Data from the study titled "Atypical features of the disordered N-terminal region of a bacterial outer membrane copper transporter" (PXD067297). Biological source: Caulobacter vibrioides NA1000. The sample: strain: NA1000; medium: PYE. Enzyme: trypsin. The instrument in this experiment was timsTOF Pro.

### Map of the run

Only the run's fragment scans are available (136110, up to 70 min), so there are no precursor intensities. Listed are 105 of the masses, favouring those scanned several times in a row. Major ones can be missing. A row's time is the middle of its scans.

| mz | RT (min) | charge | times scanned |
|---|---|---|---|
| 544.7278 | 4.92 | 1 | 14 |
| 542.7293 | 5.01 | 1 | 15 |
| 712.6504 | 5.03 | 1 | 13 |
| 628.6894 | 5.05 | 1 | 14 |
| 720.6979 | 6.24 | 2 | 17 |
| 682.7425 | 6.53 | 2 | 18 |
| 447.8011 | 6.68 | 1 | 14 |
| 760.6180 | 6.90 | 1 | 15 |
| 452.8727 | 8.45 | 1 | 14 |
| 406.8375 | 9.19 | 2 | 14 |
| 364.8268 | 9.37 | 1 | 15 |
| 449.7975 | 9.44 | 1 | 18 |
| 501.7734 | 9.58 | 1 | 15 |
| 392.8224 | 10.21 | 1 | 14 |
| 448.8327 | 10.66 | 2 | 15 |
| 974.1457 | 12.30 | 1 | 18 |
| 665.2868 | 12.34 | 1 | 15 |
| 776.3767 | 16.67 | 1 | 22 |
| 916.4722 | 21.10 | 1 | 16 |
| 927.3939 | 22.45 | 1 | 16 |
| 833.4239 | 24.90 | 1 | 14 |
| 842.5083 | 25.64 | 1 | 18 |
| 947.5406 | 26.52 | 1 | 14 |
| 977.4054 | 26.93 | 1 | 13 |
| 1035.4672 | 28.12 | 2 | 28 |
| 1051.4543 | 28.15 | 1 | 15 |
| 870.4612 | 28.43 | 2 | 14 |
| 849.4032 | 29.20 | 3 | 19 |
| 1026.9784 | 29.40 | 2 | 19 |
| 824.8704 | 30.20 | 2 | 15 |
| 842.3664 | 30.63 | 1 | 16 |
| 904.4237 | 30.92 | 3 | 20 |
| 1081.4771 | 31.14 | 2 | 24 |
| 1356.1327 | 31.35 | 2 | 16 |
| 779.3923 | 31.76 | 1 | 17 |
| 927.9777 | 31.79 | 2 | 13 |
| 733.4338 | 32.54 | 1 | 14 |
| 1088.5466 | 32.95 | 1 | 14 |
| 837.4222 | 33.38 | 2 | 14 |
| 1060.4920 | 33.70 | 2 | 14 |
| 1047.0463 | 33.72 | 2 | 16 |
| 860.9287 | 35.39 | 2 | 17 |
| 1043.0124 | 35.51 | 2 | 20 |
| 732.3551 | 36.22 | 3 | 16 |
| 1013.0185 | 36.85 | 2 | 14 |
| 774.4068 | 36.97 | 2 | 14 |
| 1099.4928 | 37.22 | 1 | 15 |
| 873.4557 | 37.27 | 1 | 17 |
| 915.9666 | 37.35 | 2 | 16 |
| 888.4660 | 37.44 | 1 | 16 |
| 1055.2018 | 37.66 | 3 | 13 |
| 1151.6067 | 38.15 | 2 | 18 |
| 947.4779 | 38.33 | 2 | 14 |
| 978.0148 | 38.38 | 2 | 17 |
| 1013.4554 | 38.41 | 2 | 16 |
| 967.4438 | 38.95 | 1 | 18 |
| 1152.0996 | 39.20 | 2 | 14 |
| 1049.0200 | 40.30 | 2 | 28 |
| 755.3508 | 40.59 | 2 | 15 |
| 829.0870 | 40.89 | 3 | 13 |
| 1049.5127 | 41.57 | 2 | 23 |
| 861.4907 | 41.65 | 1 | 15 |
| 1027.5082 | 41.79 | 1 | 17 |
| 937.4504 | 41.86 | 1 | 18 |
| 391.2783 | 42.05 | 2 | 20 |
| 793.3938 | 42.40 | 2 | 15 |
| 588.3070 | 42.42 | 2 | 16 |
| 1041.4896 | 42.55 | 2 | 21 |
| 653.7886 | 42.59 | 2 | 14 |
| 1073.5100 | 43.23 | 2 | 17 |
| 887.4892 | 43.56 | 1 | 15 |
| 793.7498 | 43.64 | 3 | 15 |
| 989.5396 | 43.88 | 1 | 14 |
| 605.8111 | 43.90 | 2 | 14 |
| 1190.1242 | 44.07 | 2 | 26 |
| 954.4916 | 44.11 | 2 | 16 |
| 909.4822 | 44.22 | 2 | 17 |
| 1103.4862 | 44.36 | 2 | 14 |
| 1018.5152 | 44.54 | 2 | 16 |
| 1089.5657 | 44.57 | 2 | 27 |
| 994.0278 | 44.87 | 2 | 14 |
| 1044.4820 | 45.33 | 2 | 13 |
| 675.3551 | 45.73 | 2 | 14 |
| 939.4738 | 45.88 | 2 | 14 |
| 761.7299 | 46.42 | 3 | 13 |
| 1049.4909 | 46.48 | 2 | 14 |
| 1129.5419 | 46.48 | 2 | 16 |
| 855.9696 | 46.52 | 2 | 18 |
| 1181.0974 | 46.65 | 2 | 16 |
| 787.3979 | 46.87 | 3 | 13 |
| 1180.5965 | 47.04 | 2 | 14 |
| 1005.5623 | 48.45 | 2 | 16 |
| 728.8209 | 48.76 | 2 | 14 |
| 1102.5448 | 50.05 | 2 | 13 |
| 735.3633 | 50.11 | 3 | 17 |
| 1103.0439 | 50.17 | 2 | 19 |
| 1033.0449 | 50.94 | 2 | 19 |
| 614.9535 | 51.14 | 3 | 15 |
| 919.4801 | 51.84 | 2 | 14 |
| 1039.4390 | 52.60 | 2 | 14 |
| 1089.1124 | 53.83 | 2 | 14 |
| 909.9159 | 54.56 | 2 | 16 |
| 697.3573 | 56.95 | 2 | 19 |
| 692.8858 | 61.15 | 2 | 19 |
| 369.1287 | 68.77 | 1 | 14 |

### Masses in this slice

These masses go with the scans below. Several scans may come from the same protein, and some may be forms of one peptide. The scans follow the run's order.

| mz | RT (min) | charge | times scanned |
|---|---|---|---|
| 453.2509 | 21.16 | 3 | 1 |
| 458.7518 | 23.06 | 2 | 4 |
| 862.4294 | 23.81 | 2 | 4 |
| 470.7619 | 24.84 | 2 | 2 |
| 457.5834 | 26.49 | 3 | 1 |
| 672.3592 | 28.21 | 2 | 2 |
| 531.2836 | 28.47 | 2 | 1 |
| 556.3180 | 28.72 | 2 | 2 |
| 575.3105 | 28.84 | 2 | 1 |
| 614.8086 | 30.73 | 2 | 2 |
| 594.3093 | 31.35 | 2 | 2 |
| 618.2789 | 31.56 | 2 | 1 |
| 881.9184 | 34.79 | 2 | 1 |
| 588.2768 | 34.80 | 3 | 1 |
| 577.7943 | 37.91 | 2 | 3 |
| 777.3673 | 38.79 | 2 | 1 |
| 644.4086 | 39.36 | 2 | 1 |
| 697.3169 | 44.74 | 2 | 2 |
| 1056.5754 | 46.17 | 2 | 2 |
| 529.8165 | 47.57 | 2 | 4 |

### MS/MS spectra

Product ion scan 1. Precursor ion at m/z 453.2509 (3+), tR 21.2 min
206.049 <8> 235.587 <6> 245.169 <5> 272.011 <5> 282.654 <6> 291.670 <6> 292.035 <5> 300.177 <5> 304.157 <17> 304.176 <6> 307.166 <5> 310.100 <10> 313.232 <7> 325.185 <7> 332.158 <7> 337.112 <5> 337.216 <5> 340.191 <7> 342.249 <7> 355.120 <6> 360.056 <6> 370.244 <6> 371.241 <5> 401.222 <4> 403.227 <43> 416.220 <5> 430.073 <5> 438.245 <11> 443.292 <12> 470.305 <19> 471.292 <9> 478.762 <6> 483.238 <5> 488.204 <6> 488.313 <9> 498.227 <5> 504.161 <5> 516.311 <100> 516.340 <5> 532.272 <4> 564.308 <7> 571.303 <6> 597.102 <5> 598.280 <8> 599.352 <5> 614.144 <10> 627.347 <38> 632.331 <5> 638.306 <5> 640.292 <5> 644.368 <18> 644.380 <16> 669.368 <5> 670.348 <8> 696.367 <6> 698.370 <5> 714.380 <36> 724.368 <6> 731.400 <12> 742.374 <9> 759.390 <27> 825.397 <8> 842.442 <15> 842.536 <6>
Leading candidate: KAGLTQDQLVER (confidence 99%)
Protein: Glycine--tRNA ligase beta subunit (glyS, A0A0H3C804)
Fragment annotation: 304.157 y2, 403.227 y3, 516.311 y4, 644.368 y5, 759.390 y6, 370.244 b4, 471.292 b5, 599.352 b6, 300.177 b6++, 714.380 b7, 842.442 b8, 627.347 y5-NH3, 742.374 y6-NH3, 571.303 y10-NH3++, 291.670 b6-NH3++, 696.367 b7-H2O, 825.397 b8-NH3, 342.249 a4, 443.292 a5

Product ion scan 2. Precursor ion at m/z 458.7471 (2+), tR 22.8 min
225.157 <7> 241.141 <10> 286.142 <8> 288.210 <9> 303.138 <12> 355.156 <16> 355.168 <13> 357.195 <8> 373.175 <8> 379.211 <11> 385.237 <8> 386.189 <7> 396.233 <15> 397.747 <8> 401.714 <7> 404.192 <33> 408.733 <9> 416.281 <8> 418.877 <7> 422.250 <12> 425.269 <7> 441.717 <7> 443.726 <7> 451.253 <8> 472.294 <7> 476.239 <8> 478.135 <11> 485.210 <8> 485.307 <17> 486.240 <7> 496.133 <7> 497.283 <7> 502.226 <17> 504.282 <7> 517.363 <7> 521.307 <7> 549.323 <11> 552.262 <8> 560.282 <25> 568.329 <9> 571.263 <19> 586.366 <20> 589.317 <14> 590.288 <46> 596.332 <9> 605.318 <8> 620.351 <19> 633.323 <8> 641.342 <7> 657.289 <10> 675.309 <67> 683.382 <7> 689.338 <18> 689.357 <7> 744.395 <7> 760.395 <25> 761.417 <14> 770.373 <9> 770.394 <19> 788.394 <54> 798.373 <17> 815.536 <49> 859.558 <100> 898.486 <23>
Leading candidate: KLDGVTFH (confidence 99%)
Protein: Glycine--tRNA ligase beta subunit (glyS, A0A0H3C804)
Fragment annotation: 404.192 y3, 560.282 y5, 675.309 y6, 788.394 y7, 761.417 b7, 225.157 b2-NH3, 744.395 b7-NH3, 286.142 internal LDG, 373.175 internal DGVT

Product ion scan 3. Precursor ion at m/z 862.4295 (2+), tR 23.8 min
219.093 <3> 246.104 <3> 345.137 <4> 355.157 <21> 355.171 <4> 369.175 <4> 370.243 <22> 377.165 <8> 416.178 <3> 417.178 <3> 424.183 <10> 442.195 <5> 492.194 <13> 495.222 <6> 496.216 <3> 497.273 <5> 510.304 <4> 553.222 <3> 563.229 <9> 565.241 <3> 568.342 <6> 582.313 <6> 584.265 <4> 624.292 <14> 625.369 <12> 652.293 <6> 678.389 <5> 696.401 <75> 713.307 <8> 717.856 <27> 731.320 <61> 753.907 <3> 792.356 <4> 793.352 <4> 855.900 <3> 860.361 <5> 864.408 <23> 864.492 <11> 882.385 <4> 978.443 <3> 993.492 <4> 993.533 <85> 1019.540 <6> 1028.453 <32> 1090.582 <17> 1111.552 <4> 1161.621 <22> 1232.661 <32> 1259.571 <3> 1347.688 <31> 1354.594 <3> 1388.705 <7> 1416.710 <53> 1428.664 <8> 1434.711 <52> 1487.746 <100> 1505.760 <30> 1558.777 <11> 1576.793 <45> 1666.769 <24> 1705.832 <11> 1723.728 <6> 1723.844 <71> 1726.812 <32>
Leading candidate: KGALPTGAPAEPAADSAAE (confidence 99%)
Protein: Glycine--tRNA ligase beta subunit (glyS, A0A0H3C804)
Fragment annotation: 377.165 y4, 492.194 y5, 563.229 y6, 731.320 y8, 860.361 y9, 1028.453 y11, 1354.594 y15, 370.243 b4, 568.342 b6, 625.369 b7, 696.401 b8, 864.492 b10, 993.533 b11, 497.273 b11++, 1090.582 b12, 1161.621 b13, 1232.661 b14, 1347.688 b15, 1434.711 b16, 717.856 b16++, 1505.760 b17, 1576.793 b18, 713.307 y8-H2O, 678.389 b8-H2O, 1416.710 b16-H2O, 1487.746 b17-H2O, 1558.777 b18-H2O, 1723.844 p, 345.137 internal AADS, 355.157 internal PAAD, 369.175 internal APAE, 442.195 internal PAADS

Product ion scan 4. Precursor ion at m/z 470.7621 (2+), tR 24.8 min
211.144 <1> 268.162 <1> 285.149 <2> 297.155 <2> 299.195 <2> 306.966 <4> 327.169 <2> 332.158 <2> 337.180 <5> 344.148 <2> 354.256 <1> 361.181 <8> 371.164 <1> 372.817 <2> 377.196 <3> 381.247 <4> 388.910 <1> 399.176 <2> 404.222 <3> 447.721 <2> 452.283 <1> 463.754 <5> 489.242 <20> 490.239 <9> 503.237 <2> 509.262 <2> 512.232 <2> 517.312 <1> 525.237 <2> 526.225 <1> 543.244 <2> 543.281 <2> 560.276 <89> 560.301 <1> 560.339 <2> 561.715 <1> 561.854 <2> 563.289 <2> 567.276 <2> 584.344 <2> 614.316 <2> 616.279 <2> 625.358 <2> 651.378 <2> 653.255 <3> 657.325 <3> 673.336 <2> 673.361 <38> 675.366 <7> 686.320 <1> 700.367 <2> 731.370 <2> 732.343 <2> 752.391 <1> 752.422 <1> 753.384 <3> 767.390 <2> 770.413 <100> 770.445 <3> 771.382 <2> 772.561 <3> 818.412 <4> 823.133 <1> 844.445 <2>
Leading candidate: GLPLAQADR (confidence 99%)
Protein: Glycine--tRNA ligase beta subunit (glyS, A0A0H3C804)
Fragment annotation: 361.181 y3, 489.242 y4, 560.276 y5, 673.361 y6, 337.180 y6++, 770.413 y7, 268.162 b3, 381.247 b4, 452.283 b5, 651.378 b7, 344.148 y3-NH3, 543.244 y5-NH3, 752.391 y7-H2O, 753.384 y7-NH3, 377.196 y7-NH3++, 211.144 internal LP

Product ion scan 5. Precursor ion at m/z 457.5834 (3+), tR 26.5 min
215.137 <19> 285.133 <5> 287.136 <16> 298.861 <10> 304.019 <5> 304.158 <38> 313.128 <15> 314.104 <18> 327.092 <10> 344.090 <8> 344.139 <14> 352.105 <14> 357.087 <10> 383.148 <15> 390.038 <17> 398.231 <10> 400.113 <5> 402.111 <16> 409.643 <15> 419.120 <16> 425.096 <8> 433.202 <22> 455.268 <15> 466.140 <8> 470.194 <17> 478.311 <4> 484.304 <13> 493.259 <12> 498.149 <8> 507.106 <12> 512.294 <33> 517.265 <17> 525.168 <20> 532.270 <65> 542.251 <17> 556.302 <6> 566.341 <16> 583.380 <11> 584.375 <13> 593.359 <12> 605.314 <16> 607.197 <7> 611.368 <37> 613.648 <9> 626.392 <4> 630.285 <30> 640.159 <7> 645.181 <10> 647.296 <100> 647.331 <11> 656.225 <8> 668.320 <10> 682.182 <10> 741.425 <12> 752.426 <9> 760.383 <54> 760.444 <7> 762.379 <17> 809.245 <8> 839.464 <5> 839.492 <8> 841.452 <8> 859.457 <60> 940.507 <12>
Leading candidate: KHFVVLDVEER (confidence 99%)
Protein: Glycine--tRNA ligase beta subunit (glyS, A0A0H3C804)
Fragment annotation: 304.158 y2, 433.202 y3, 532.270 y4, 647.296 y5, 760.383 y6, 859.457 y7, 512.294 b4, 611.368 b5, 839.464 b7, 287.136 y2-NH3, 630.285 y5-NH3, 841.452 y7-H2O, 940.507 y8-H2O, 593.359 b5-H2O, 484.304 a4, 285.133 internal HF

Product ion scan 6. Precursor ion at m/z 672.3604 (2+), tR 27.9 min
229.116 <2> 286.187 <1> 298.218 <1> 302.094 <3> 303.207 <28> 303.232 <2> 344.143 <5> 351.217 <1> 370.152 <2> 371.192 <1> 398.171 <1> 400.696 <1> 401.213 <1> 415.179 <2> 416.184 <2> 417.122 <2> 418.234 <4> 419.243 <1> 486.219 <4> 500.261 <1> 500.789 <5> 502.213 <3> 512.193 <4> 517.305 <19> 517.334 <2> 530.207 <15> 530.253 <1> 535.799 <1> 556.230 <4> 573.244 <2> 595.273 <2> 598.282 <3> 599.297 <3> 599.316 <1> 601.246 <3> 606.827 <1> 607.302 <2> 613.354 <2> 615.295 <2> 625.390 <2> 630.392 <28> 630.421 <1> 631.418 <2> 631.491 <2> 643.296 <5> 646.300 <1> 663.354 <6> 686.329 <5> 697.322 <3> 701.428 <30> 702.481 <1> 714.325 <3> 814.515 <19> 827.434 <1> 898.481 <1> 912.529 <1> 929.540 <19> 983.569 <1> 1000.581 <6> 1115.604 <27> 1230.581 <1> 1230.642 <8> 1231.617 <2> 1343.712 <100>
Leading candidate: LDDADLAIVDKR (confidence 99%)
Protein: Ribose-phosphate pyrophosphokinase (prs, B8GZV1)
Fragment annotation: 418.234 y3, 517.305 y4, 630.392 y5, 701.428 y6, 351.217 y6++, 814.515 y7, 929.540 y8, 1000.581 y9, 500.789 y9++, 1115.604 y10, 1230.642 y11, 229.116 b2, 344.143 b3, 415.179 b4, 530.207 b5, 643.296 b6, 714.325 b7, 286.187 y2-NH3, 401.213 y3-NH3, 912.529 y8-NH3, 983.569 y9-NH3, 607.302 y11-NH3++, 512.193 b5-H2O, 502.213 a5, 615.295 a6, 686.329 a7, 663.354 p-H2O++, 1343.712 p, 302.094 internal DDA, 371.192 internal ADLA, 417.122 internal DDAD

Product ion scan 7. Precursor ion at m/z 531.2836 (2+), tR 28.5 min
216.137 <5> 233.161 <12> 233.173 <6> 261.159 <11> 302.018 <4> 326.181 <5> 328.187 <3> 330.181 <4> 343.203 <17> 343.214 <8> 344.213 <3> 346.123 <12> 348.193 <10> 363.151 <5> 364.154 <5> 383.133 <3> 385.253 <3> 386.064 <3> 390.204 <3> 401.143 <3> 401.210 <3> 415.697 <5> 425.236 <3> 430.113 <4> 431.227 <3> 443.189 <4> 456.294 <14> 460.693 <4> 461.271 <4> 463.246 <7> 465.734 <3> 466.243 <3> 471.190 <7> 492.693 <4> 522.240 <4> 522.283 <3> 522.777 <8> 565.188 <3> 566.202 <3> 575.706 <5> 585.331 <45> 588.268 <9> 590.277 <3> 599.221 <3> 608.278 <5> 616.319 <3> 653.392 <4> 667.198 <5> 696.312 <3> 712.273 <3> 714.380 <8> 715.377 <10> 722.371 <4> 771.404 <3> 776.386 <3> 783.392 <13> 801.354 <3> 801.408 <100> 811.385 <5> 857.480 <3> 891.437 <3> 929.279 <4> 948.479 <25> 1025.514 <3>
Leading candidate: LFSEEIPAR (confidence 99%)
Protein: Glycine--tRNA ligase beta subunit (glyS, A0A0H3C804)
Fragment annotation: 343.214 y3, 456.294 y4, 585.331 y5, 714.380 y6, 801.408 y7, 401.210 y7++, 948.479 y8, 261.159 b2, 348.193 b3, 326.181 y3-NH3, 783.392 y7-H2O, 465.734 y8-H2O++, 330.181 b3-H2O, 588.268 b5-H2O, 522.283 p-H2O++, 522.777 p-NH3++, 346.123 internal SEE, 364.154 internal FSE

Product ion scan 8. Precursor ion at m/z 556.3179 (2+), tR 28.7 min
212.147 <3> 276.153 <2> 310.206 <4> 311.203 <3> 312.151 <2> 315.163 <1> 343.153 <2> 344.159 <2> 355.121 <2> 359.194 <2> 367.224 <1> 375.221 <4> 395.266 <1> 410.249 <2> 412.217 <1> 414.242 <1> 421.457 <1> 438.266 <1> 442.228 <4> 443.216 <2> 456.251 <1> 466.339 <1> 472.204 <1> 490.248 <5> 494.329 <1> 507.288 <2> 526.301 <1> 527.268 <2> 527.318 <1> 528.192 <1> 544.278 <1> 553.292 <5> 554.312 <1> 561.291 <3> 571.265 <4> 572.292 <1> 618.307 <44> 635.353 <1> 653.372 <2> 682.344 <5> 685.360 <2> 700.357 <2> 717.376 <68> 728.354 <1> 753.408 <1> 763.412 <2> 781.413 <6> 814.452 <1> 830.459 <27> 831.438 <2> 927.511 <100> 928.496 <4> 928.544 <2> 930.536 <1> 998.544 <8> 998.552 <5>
Leading candidate: IAPLVGADVEK (confidence 99%)
Protein: Glycine--tRNA ligase beta subunit (glyS, A0A0H3C804)
Fragment annotation: 276.153 y2, 375.221 y3, 490.248 y4, 561.291 y5, 618.307 y6, 717.376 y7, 359.194 y7++, 830.459 y8, 927.511 y9, 998.552 y10, 395.266 b4, 494.329 b5, 700.357 y7-NH3, 466.339 a5, 553.292 internal PLVGAD

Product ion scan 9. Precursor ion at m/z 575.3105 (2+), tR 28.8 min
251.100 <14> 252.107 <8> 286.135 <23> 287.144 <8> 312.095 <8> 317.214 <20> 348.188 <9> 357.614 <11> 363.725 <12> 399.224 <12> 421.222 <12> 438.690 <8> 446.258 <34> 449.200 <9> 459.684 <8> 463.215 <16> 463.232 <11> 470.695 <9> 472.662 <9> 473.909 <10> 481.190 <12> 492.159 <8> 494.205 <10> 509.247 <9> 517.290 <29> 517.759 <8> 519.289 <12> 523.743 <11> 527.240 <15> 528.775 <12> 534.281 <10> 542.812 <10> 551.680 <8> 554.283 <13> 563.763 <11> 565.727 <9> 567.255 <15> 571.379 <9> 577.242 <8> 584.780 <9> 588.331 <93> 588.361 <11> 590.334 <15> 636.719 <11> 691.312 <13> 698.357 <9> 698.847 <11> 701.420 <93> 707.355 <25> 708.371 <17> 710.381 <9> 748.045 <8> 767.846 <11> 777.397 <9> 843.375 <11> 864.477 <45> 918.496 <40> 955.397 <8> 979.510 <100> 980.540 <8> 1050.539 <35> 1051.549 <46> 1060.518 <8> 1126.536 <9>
Leading candidate: VADYIAAQ[+0.9840]GLK (confidence 99%)
Protein: Myo-inositol catabolism protein IolE (iolE, A0A0H3C7Q5)
Fragment annotation: 317.214 y3, 446.258 y4, 517.290 y5, 588.331 y6, 701.420 y7, 864.477 y8, 979.510 y9, 1050.539 y10, 286.135 b3, 449.200 b4, 348.188 internal YIA, 463.215 internal ADYI, 1051.549 y10 isotope

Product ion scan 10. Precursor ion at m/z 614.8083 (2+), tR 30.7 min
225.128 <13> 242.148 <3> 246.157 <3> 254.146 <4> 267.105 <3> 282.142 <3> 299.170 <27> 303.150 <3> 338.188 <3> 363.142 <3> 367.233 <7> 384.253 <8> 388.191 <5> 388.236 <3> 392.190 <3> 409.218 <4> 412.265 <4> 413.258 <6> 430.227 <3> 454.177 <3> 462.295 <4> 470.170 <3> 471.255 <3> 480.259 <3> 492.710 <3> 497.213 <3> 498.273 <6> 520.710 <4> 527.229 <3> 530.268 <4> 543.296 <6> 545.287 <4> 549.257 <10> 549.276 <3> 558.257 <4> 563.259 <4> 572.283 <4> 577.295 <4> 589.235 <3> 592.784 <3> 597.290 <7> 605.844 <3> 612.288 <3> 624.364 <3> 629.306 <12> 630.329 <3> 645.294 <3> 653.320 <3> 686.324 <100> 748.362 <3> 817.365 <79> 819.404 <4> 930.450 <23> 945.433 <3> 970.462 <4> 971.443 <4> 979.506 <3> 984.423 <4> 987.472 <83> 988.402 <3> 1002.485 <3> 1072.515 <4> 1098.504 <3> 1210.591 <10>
Leading candidate: LQGIMGGYYAR (confidence 99%)
Protein: Glycine--tRNA ligase beta subunit (glyS, A0A0H3C804)
Fragment annotation: 246.157 y2, 409.218 y3, 572.283 y4, 629.306 y5, 686.324 y6, 817.365 y7, 930.450 y8, 987.472 y9, 242.148 b2, 299.170 b3, 543.296 b5, 392.190 y3-NH3, 1098.504 y10-NH3, 282.142 b3-NH3

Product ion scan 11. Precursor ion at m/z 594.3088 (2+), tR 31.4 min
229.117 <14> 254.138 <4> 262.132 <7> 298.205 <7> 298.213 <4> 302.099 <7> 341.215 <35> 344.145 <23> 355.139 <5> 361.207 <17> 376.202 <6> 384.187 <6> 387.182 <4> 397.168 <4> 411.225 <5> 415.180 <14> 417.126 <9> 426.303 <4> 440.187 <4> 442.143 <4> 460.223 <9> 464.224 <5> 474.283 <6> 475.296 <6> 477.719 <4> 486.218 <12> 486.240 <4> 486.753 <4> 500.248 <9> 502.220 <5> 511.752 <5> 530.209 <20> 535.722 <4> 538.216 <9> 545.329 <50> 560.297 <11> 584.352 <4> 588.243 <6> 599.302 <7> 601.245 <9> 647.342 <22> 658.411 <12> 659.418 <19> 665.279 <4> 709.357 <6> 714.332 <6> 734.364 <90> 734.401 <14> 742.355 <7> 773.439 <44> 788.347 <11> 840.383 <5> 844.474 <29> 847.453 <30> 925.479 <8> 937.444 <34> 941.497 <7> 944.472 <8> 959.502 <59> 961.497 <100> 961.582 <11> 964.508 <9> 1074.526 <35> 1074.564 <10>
Against scan 6, the neutral mass is about 156.10 Da lighter. Shared peaks include scan 6's b2, b3, b4, b5 and b7. Moved by the same mass: scan 6's y4 to 361.207 (y3 here), y6 to 545.329 (y5 here), y7 to 658.411 (y6 here), y8 to 773.439 (y7 here), y9 to 844.474 (y8 here).
Leading candidate: LDDADLAIVDK (confidence 99%)
Protein: Ribose-phosphate pyrophosphokinase (prs, B8GZV1)
Fragment annotation: 361.207 y3, 545.329 y5, 658.411 y6, 773.439 y7, 844.474 y8, 959.502 y9, 1074.526 y10, 229.117 b2, 344.145 b3, 415.180 b4, 530.209 b5, 714.332 b7, 941.497 y9-H2O, 397.168 b4-H2O, 298.213 internal LAI, 302.099 internal DDA, 417.126 internal DDAD

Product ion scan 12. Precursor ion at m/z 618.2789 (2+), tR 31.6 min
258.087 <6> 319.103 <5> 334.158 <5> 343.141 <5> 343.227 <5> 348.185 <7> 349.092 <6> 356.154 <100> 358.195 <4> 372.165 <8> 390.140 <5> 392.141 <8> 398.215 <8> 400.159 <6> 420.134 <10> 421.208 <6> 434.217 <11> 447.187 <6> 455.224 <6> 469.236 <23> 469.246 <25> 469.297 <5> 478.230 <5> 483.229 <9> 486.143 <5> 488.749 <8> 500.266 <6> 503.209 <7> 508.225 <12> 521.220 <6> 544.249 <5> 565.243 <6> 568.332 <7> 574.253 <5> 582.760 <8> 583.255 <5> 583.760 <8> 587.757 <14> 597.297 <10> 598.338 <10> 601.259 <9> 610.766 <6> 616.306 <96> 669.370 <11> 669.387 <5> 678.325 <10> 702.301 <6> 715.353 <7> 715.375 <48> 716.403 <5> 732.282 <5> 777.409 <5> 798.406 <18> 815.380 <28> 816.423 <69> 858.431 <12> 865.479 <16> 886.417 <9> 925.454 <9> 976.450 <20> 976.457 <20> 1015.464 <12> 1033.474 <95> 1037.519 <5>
Leading candidate: AMGC[+57.0215]TVFIHAE (confidence 99%)
Protein: Myo-inositol catabolism protein IolE (iolE, A0A0H3C7Q5)
Fragment annotation: 356.154 y3, 469.236 y4, 616.306 y5, 715.375 y6, 358.195 y6++, 816.423 y7, 976.457 y8, 1033.474 y9, 582.760 y10++, 420.134 b4, 798.406 y7-H2O, 1015.464 y9-H2O, 392.141 a4, 398.215 internal FIH, 508.225 internal C[+57.0215]TVF

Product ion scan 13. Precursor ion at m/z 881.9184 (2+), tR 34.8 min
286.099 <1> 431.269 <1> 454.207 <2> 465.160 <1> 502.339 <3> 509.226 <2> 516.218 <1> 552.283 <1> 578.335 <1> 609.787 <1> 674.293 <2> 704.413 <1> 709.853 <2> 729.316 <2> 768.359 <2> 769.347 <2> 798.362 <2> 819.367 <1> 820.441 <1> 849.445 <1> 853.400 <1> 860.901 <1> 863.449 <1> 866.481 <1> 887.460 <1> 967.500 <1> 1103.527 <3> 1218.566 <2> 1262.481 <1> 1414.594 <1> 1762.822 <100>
Leading candidate: GATDSIDHFDSDLTIR (confidence 80%)
Protein: Type III pantothenate kinase (coaX, Q9A6Z1), if the peptide is right
Fragment annotation: 502.339 y4, 1103.527 y9, 552.283 y9++, 1218.566 y10, 609.787 y10++, 709.853 y12++, 853.400 y15++, 729.316 b14-H2O++, 1762.822 p

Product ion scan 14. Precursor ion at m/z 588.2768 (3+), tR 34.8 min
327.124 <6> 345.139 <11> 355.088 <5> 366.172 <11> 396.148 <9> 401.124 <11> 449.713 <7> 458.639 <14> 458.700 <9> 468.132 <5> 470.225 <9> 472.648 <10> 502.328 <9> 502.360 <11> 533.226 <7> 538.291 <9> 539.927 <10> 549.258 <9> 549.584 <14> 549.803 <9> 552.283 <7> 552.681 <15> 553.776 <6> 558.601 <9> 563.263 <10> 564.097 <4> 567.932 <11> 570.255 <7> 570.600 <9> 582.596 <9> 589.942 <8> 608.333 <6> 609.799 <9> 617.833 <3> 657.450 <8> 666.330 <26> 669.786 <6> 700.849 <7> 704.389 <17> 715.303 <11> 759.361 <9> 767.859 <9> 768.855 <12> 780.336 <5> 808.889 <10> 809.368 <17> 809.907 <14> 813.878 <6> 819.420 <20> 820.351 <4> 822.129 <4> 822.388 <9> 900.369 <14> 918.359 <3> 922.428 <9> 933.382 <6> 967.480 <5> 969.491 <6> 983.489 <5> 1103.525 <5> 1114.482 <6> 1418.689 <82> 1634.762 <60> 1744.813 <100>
Leading candidate: GATDSIDHFDSDLTIR (confidence 99%)
Protein: Type III pantothenate kinase (coaX, Q9A6Z1)
Fragment annotation: 502.328 y4, 704.389 y6, 819.420 y7, 552.283 y9++, 666.330 y11++, 1418.689 y12, 1634.762 y14, 345.139 b4, 700.849 y12-H2O++, 808.889 y14-H2O++, 809.368 y14-NH3++, 582.596 p-NH3+++

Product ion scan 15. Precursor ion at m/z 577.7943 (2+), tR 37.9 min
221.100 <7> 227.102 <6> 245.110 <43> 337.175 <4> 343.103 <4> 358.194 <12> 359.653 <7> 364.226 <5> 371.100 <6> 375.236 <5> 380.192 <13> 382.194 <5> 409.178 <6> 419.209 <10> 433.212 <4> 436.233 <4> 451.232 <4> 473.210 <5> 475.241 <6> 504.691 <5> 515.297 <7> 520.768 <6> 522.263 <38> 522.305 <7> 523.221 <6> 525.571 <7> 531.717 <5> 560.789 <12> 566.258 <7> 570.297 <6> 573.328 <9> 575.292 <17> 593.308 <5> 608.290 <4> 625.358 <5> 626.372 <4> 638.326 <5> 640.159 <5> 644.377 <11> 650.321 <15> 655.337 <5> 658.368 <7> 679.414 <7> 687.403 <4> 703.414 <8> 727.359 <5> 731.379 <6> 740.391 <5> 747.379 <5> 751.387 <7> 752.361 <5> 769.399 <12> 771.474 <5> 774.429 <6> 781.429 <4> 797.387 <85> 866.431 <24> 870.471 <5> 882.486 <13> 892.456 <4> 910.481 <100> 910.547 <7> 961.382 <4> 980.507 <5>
Leading candidate: EHLAAAGFLPE (confidence 99%)
Protein: Glycine--tRNA ligase beta subunit (glyS, A0A0H3C804)
Fragment annotation: 245.110 y2, 358.194 y3, 380.192 b3, 451.232 b4, 522.263 b5, 593.308 b6, 650.321 b7, 797.387 b8, 910.481 b9, 227.102 y2-H2O, 870.471 y9-H2O, 433.212 b4-H2O, 575.292 b6-H2O, 892.456 b9-H2O, 769.399 a8

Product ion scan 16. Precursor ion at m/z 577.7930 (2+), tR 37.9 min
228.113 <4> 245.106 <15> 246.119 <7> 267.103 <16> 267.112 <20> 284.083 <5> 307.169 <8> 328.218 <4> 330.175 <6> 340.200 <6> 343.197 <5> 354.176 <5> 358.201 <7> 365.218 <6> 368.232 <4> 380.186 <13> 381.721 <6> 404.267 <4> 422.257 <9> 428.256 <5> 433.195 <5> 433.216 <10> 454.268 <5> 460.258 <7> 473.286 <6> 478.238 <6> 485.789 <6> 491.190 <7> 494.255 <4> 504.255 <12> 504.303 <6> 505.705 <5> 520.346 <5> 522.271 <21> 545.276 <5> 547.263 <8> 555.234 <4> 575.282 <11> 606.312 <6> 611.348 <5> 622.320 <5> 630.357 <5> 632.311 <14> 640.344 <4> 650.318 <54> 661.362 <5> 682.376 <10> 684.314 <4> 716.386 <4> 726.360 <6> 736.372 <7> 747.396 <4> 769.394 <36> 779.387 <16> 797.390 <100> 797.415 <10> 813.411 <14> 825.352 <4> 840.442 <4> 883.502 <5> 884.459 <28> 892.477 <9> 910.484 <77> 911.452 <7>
The same precursor as scan 15 and at about the same time. The peaks in common include scan 15's b3, b5, b7, b8, b9 and y3.
Leading candidate: EHLAAAGFLPE (confidence 99%)
Protein: Glycine--tRNA ligase beta subunit (glyS, A0A0H3C804)
Fragment annotation: 358.201 y3, 267.112 b2, 380.186 b3, 522.271 b5, 650.318 b7, 797.390 b8, 910.484 b9, 433.216 b4-H2O, 504.255 b5-H2O, 632.311 b7-H2O, 779.387 b8-H2O, 892.477 b9-H2O

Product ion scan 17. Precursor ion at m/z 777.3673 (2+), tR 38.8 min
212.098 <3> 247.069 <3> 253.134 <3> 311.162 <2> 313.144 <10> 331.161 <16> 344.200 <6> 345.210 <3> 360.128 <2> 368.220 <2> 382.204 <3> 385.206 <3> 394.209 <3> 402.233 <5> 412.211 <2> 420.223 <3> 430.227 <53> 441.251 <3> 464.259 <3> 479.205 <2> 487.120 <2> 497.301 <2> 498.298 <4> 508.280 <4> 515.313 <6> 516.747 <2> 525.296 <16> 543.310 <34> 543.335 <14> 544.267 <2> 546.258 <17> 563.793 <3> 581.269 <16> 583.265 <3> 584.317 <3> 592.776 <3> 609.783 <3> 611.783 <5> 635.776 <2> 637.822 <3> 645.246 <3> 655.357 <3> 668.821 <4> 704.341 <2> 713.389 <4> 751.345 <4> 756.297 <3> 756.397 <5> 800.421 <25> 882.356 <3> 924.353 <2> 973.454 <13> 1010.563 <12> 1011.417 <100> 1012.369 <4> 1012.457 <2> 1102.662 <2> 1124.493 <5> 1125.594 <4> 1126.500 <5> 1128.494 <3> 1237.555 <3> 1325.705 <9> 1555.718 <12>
Leading candidate: unknown

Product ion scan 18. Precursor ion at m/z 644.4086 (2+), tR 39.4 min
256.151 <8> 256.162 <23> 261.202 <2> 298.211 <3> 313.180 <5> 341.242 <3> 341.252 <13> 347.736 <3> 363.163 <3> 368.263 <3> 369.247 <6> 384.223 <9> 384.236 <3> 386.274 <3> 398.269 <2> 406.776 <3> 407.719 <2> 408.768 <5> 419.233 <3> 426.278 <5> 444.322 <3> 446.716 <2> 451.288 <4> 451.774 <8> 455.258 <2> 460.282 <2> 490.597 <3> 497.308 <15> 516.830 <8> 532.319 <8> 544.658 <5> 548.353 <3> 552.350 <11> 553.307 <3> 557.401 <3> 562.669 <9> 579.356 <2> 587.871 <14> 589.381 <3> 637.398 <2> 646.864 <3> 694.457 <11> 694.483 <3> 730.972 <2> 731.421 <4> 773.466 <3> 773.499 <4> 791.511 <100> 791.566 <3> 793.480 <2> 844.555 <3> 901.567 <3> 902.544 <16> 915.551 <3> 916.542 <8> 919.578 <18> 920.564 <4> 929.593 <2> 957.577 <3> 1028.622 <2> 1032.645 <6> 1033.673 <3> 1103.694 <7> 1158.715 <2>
Leading candidate: IAALQPHLALLK (confidence 99%)
Protein: Myo-inositol catabolism protein IolE (iolE, A0A0H3C7Q5)
Fragment annotation: 444.322 y4, 557.401 y5, 694.457 y6, 347.736 y6++, 791.511 y7, 919.578 y8, 460.282 y8++, 1032.645 y9, 516.830 y9++, 1103.694 y10, 552.350 y10++, 587.871 y11++, 256.162 b3, 369.247 b4, 497.308 b5, 731.421 b7, 915.551 b9, 1028.622 b10, 902.544 y8-NH3, 451.774 y8-NH3++, 579.356 y11-NH3++, 341.252 a4, 298.211 internal LAL, 384.223 internal AALQ

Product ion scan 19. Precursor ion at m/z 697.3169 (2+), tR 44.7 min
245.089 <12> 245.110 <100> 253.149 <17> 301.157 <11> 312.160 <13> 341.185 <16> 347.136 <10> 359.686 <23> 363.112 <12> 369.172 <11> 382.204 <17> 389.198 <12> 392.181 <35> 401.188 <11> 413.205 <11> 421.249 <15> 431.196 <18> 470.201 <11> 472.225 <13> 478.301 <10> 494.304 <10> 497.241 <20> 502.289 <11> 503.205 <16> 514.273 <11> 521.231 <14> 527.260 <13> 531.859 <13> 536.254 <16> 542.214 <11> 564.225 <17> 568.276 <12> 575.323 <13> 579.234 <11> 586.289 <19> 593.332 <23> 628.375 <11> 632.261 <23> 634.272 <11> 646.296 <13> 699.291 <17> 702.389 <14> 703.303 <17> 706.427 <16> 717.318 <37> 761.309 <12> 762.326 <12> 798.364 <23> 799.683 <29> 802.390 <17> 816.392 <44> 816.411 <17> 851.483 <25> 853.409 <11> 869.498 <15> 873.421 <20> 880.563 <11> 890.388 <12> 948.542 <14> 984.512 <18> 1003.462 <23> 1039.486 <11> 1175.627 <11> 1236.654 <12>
Leading candidate: ADLASQMVGEFPE (confidence 99%)
Protein: Glycine--tRNA ligase beta subunit (glyS, A0A0H3C804)
Fragment annotation: 245.110 y2, 392.181 y3, 521.231 y4, 586.289 b6, 717.318 b7, 816.392 b8, 873.421 b9, 503.205 y4-H2O, 568.276 b6-H2O, 347.136 internal SQM, 431.196 internal GEFP

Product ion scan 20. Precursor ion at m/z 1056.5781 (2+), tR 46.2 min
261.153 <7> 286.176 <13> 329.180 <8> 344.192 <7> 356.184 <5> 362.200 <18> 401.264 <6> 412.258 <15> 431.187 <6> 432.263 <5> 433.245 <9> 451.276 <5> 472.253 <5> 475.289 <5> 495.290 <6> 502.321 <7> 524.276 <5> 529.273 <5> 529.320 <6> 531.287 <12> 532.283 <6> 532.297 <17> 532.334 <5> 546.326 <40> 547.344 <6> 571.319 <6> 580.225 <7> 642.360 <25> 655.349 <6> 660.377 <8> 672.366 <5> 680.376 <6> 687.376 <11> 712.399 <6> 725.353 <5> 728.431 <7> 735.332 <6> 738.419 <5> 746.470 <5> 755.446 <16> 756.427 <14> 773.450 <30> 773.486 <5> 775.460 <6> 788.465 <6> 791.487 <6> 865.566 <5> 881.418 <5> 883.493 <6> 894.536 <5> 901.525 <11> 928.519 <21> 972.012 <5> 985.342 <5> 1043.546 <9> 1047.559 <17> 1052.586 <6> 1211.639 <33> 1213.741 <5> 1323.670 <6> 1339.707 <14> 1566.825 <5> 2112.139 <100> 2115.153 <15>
Leading candidate: FITIANIQPADGGAVIAAGNAK (confidence 90%)
Protein: Glycine--tRNA ligase beta subunit (glyS, A0A0H3C804)
Fragment annotation: 531.287 y6, 928.519 y11, 1043.546 y12, 1211.639 y14, 1339.707 y15, 1566.825 y17, 475.289 b4, 546.326 b5, 660.377 b6, 773.450 b7, 901.525 b8, 344.192 b3-H2O, 642.360 b6-H2O, 755.446 b7-H2O, 756.427 b7-NH3, 883.493 b8-H2O, 1052.586 b10-NH3, 1047.559 p-H2O++, 2112.139 p, 286.176 internal TIA

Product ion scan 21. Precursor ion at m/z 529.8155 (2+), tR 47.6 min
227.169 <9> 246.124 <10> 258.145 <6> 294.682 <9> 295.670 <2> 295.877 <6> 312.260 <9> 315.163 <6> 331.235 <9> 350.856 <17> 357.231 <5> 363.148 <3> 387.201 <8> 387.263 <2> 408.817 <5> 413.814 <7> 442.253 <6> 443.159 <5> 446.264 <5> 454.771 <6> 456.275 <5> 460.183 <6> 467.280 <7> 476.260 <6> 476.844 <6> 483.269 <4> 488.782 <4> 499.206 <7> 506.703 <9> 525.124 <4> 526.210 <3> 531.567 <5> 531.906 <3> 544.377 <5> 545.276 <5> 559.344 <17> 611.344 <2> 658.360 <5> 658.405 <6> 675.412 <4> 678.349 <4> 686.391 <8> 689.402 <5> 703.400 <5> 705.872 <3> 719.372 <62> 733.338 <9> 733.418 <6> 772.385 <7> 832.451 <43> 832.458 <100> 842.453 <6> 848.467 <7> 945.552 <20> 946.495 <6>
Leading candidate: LLIC[+57.0215]IDALK (confidence 99%)
Protein: Ribose-phosphate pyrophosphokinase (prs, B8GZV1)
Fragment annotation: 331.235 y3, 446.264 y4, 559.344 y5, 719.372 y6, 832.458 y7, 945.552 y8, 312.260 a3, 460.183 internal C[+57.0215]IDA

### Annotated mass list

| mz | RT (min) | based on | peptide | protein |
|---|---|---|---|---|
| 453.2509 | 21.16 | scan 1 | KAGLTQDQLVER | glyS |
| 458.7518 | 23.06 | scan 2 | KLDGVTFH | glyS |
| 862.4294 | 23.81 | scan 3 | KGALPTGAPAEPAADSAAE | glyS |
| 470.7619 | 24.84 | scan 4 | GLPLAQADR | glyS |
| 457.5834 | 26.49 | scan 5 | KHFVVLDVEER | glyS |
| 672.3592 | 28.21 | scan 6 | LDDADLAIVDKR | prs |
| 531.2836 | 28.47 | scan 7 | LFSEEIPAR | glyS |
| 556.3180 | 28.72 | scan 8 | IAPLVGADVEK | glyS |
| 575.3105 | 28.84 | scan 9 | VADYIAAQ[+0.9840]GLK | iolE |
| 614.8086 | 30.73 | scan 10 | LQGIMGGYYAR | glyS |
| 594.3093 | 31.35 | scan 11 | LDDADLAIVDK | prs |
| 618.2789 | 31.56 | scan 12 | AMGC[+57.0215]TVFIHAE | iolE |
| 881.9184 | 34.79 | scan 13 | GATDSIDHFDSDLTIR (uncertain) | coaX, if the peptide is right |
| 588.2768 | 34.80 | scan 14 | GATDSIDHFDSDLTIR | coaX |
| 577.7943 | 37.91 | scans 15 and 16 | EHLAAAGFLPE | glyS |
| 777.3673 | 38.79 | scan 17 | not assigned | - |
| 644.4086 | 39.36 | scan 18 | IAALQPHLALLK | iolE |
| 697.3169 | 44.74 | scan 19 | ADLASQMVGEFPE | glyS |
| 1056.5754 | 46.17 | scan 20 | FITIANIQPADGGAVIAAGNAK | glyS |
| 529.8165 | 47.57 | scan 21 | LLIC[+57.0215]IDALK | prs |

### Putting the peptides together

- Scans 1, 2, 3, 4, 5, 7, 8, 10, 15, 16, 19 and 20: 11 peptides of Glycine--tRNA ligase beta subunit (glyS, A0A0H3C804). These scans cover residues 8-16, 31-41, 58-66, 88-99, 199-209, 289-310, 337-344, 364-374, 384-407 and 597-615 of its 692 residues.
- Scans 6, 11 and 21: 3 peptides of Ribose-phosphate pyrophosphokinase (prs, B8GZV1). These scans cover residues 67-75 and 182-193 of its 312 residues.
- Scans 9, 12 and 18: 3 peptides of Myo-inositol catabolism protein IolE (iolE, A0A0H3C7Q5). These scans cover residues 83-105 and 139-149 of its 299 residues.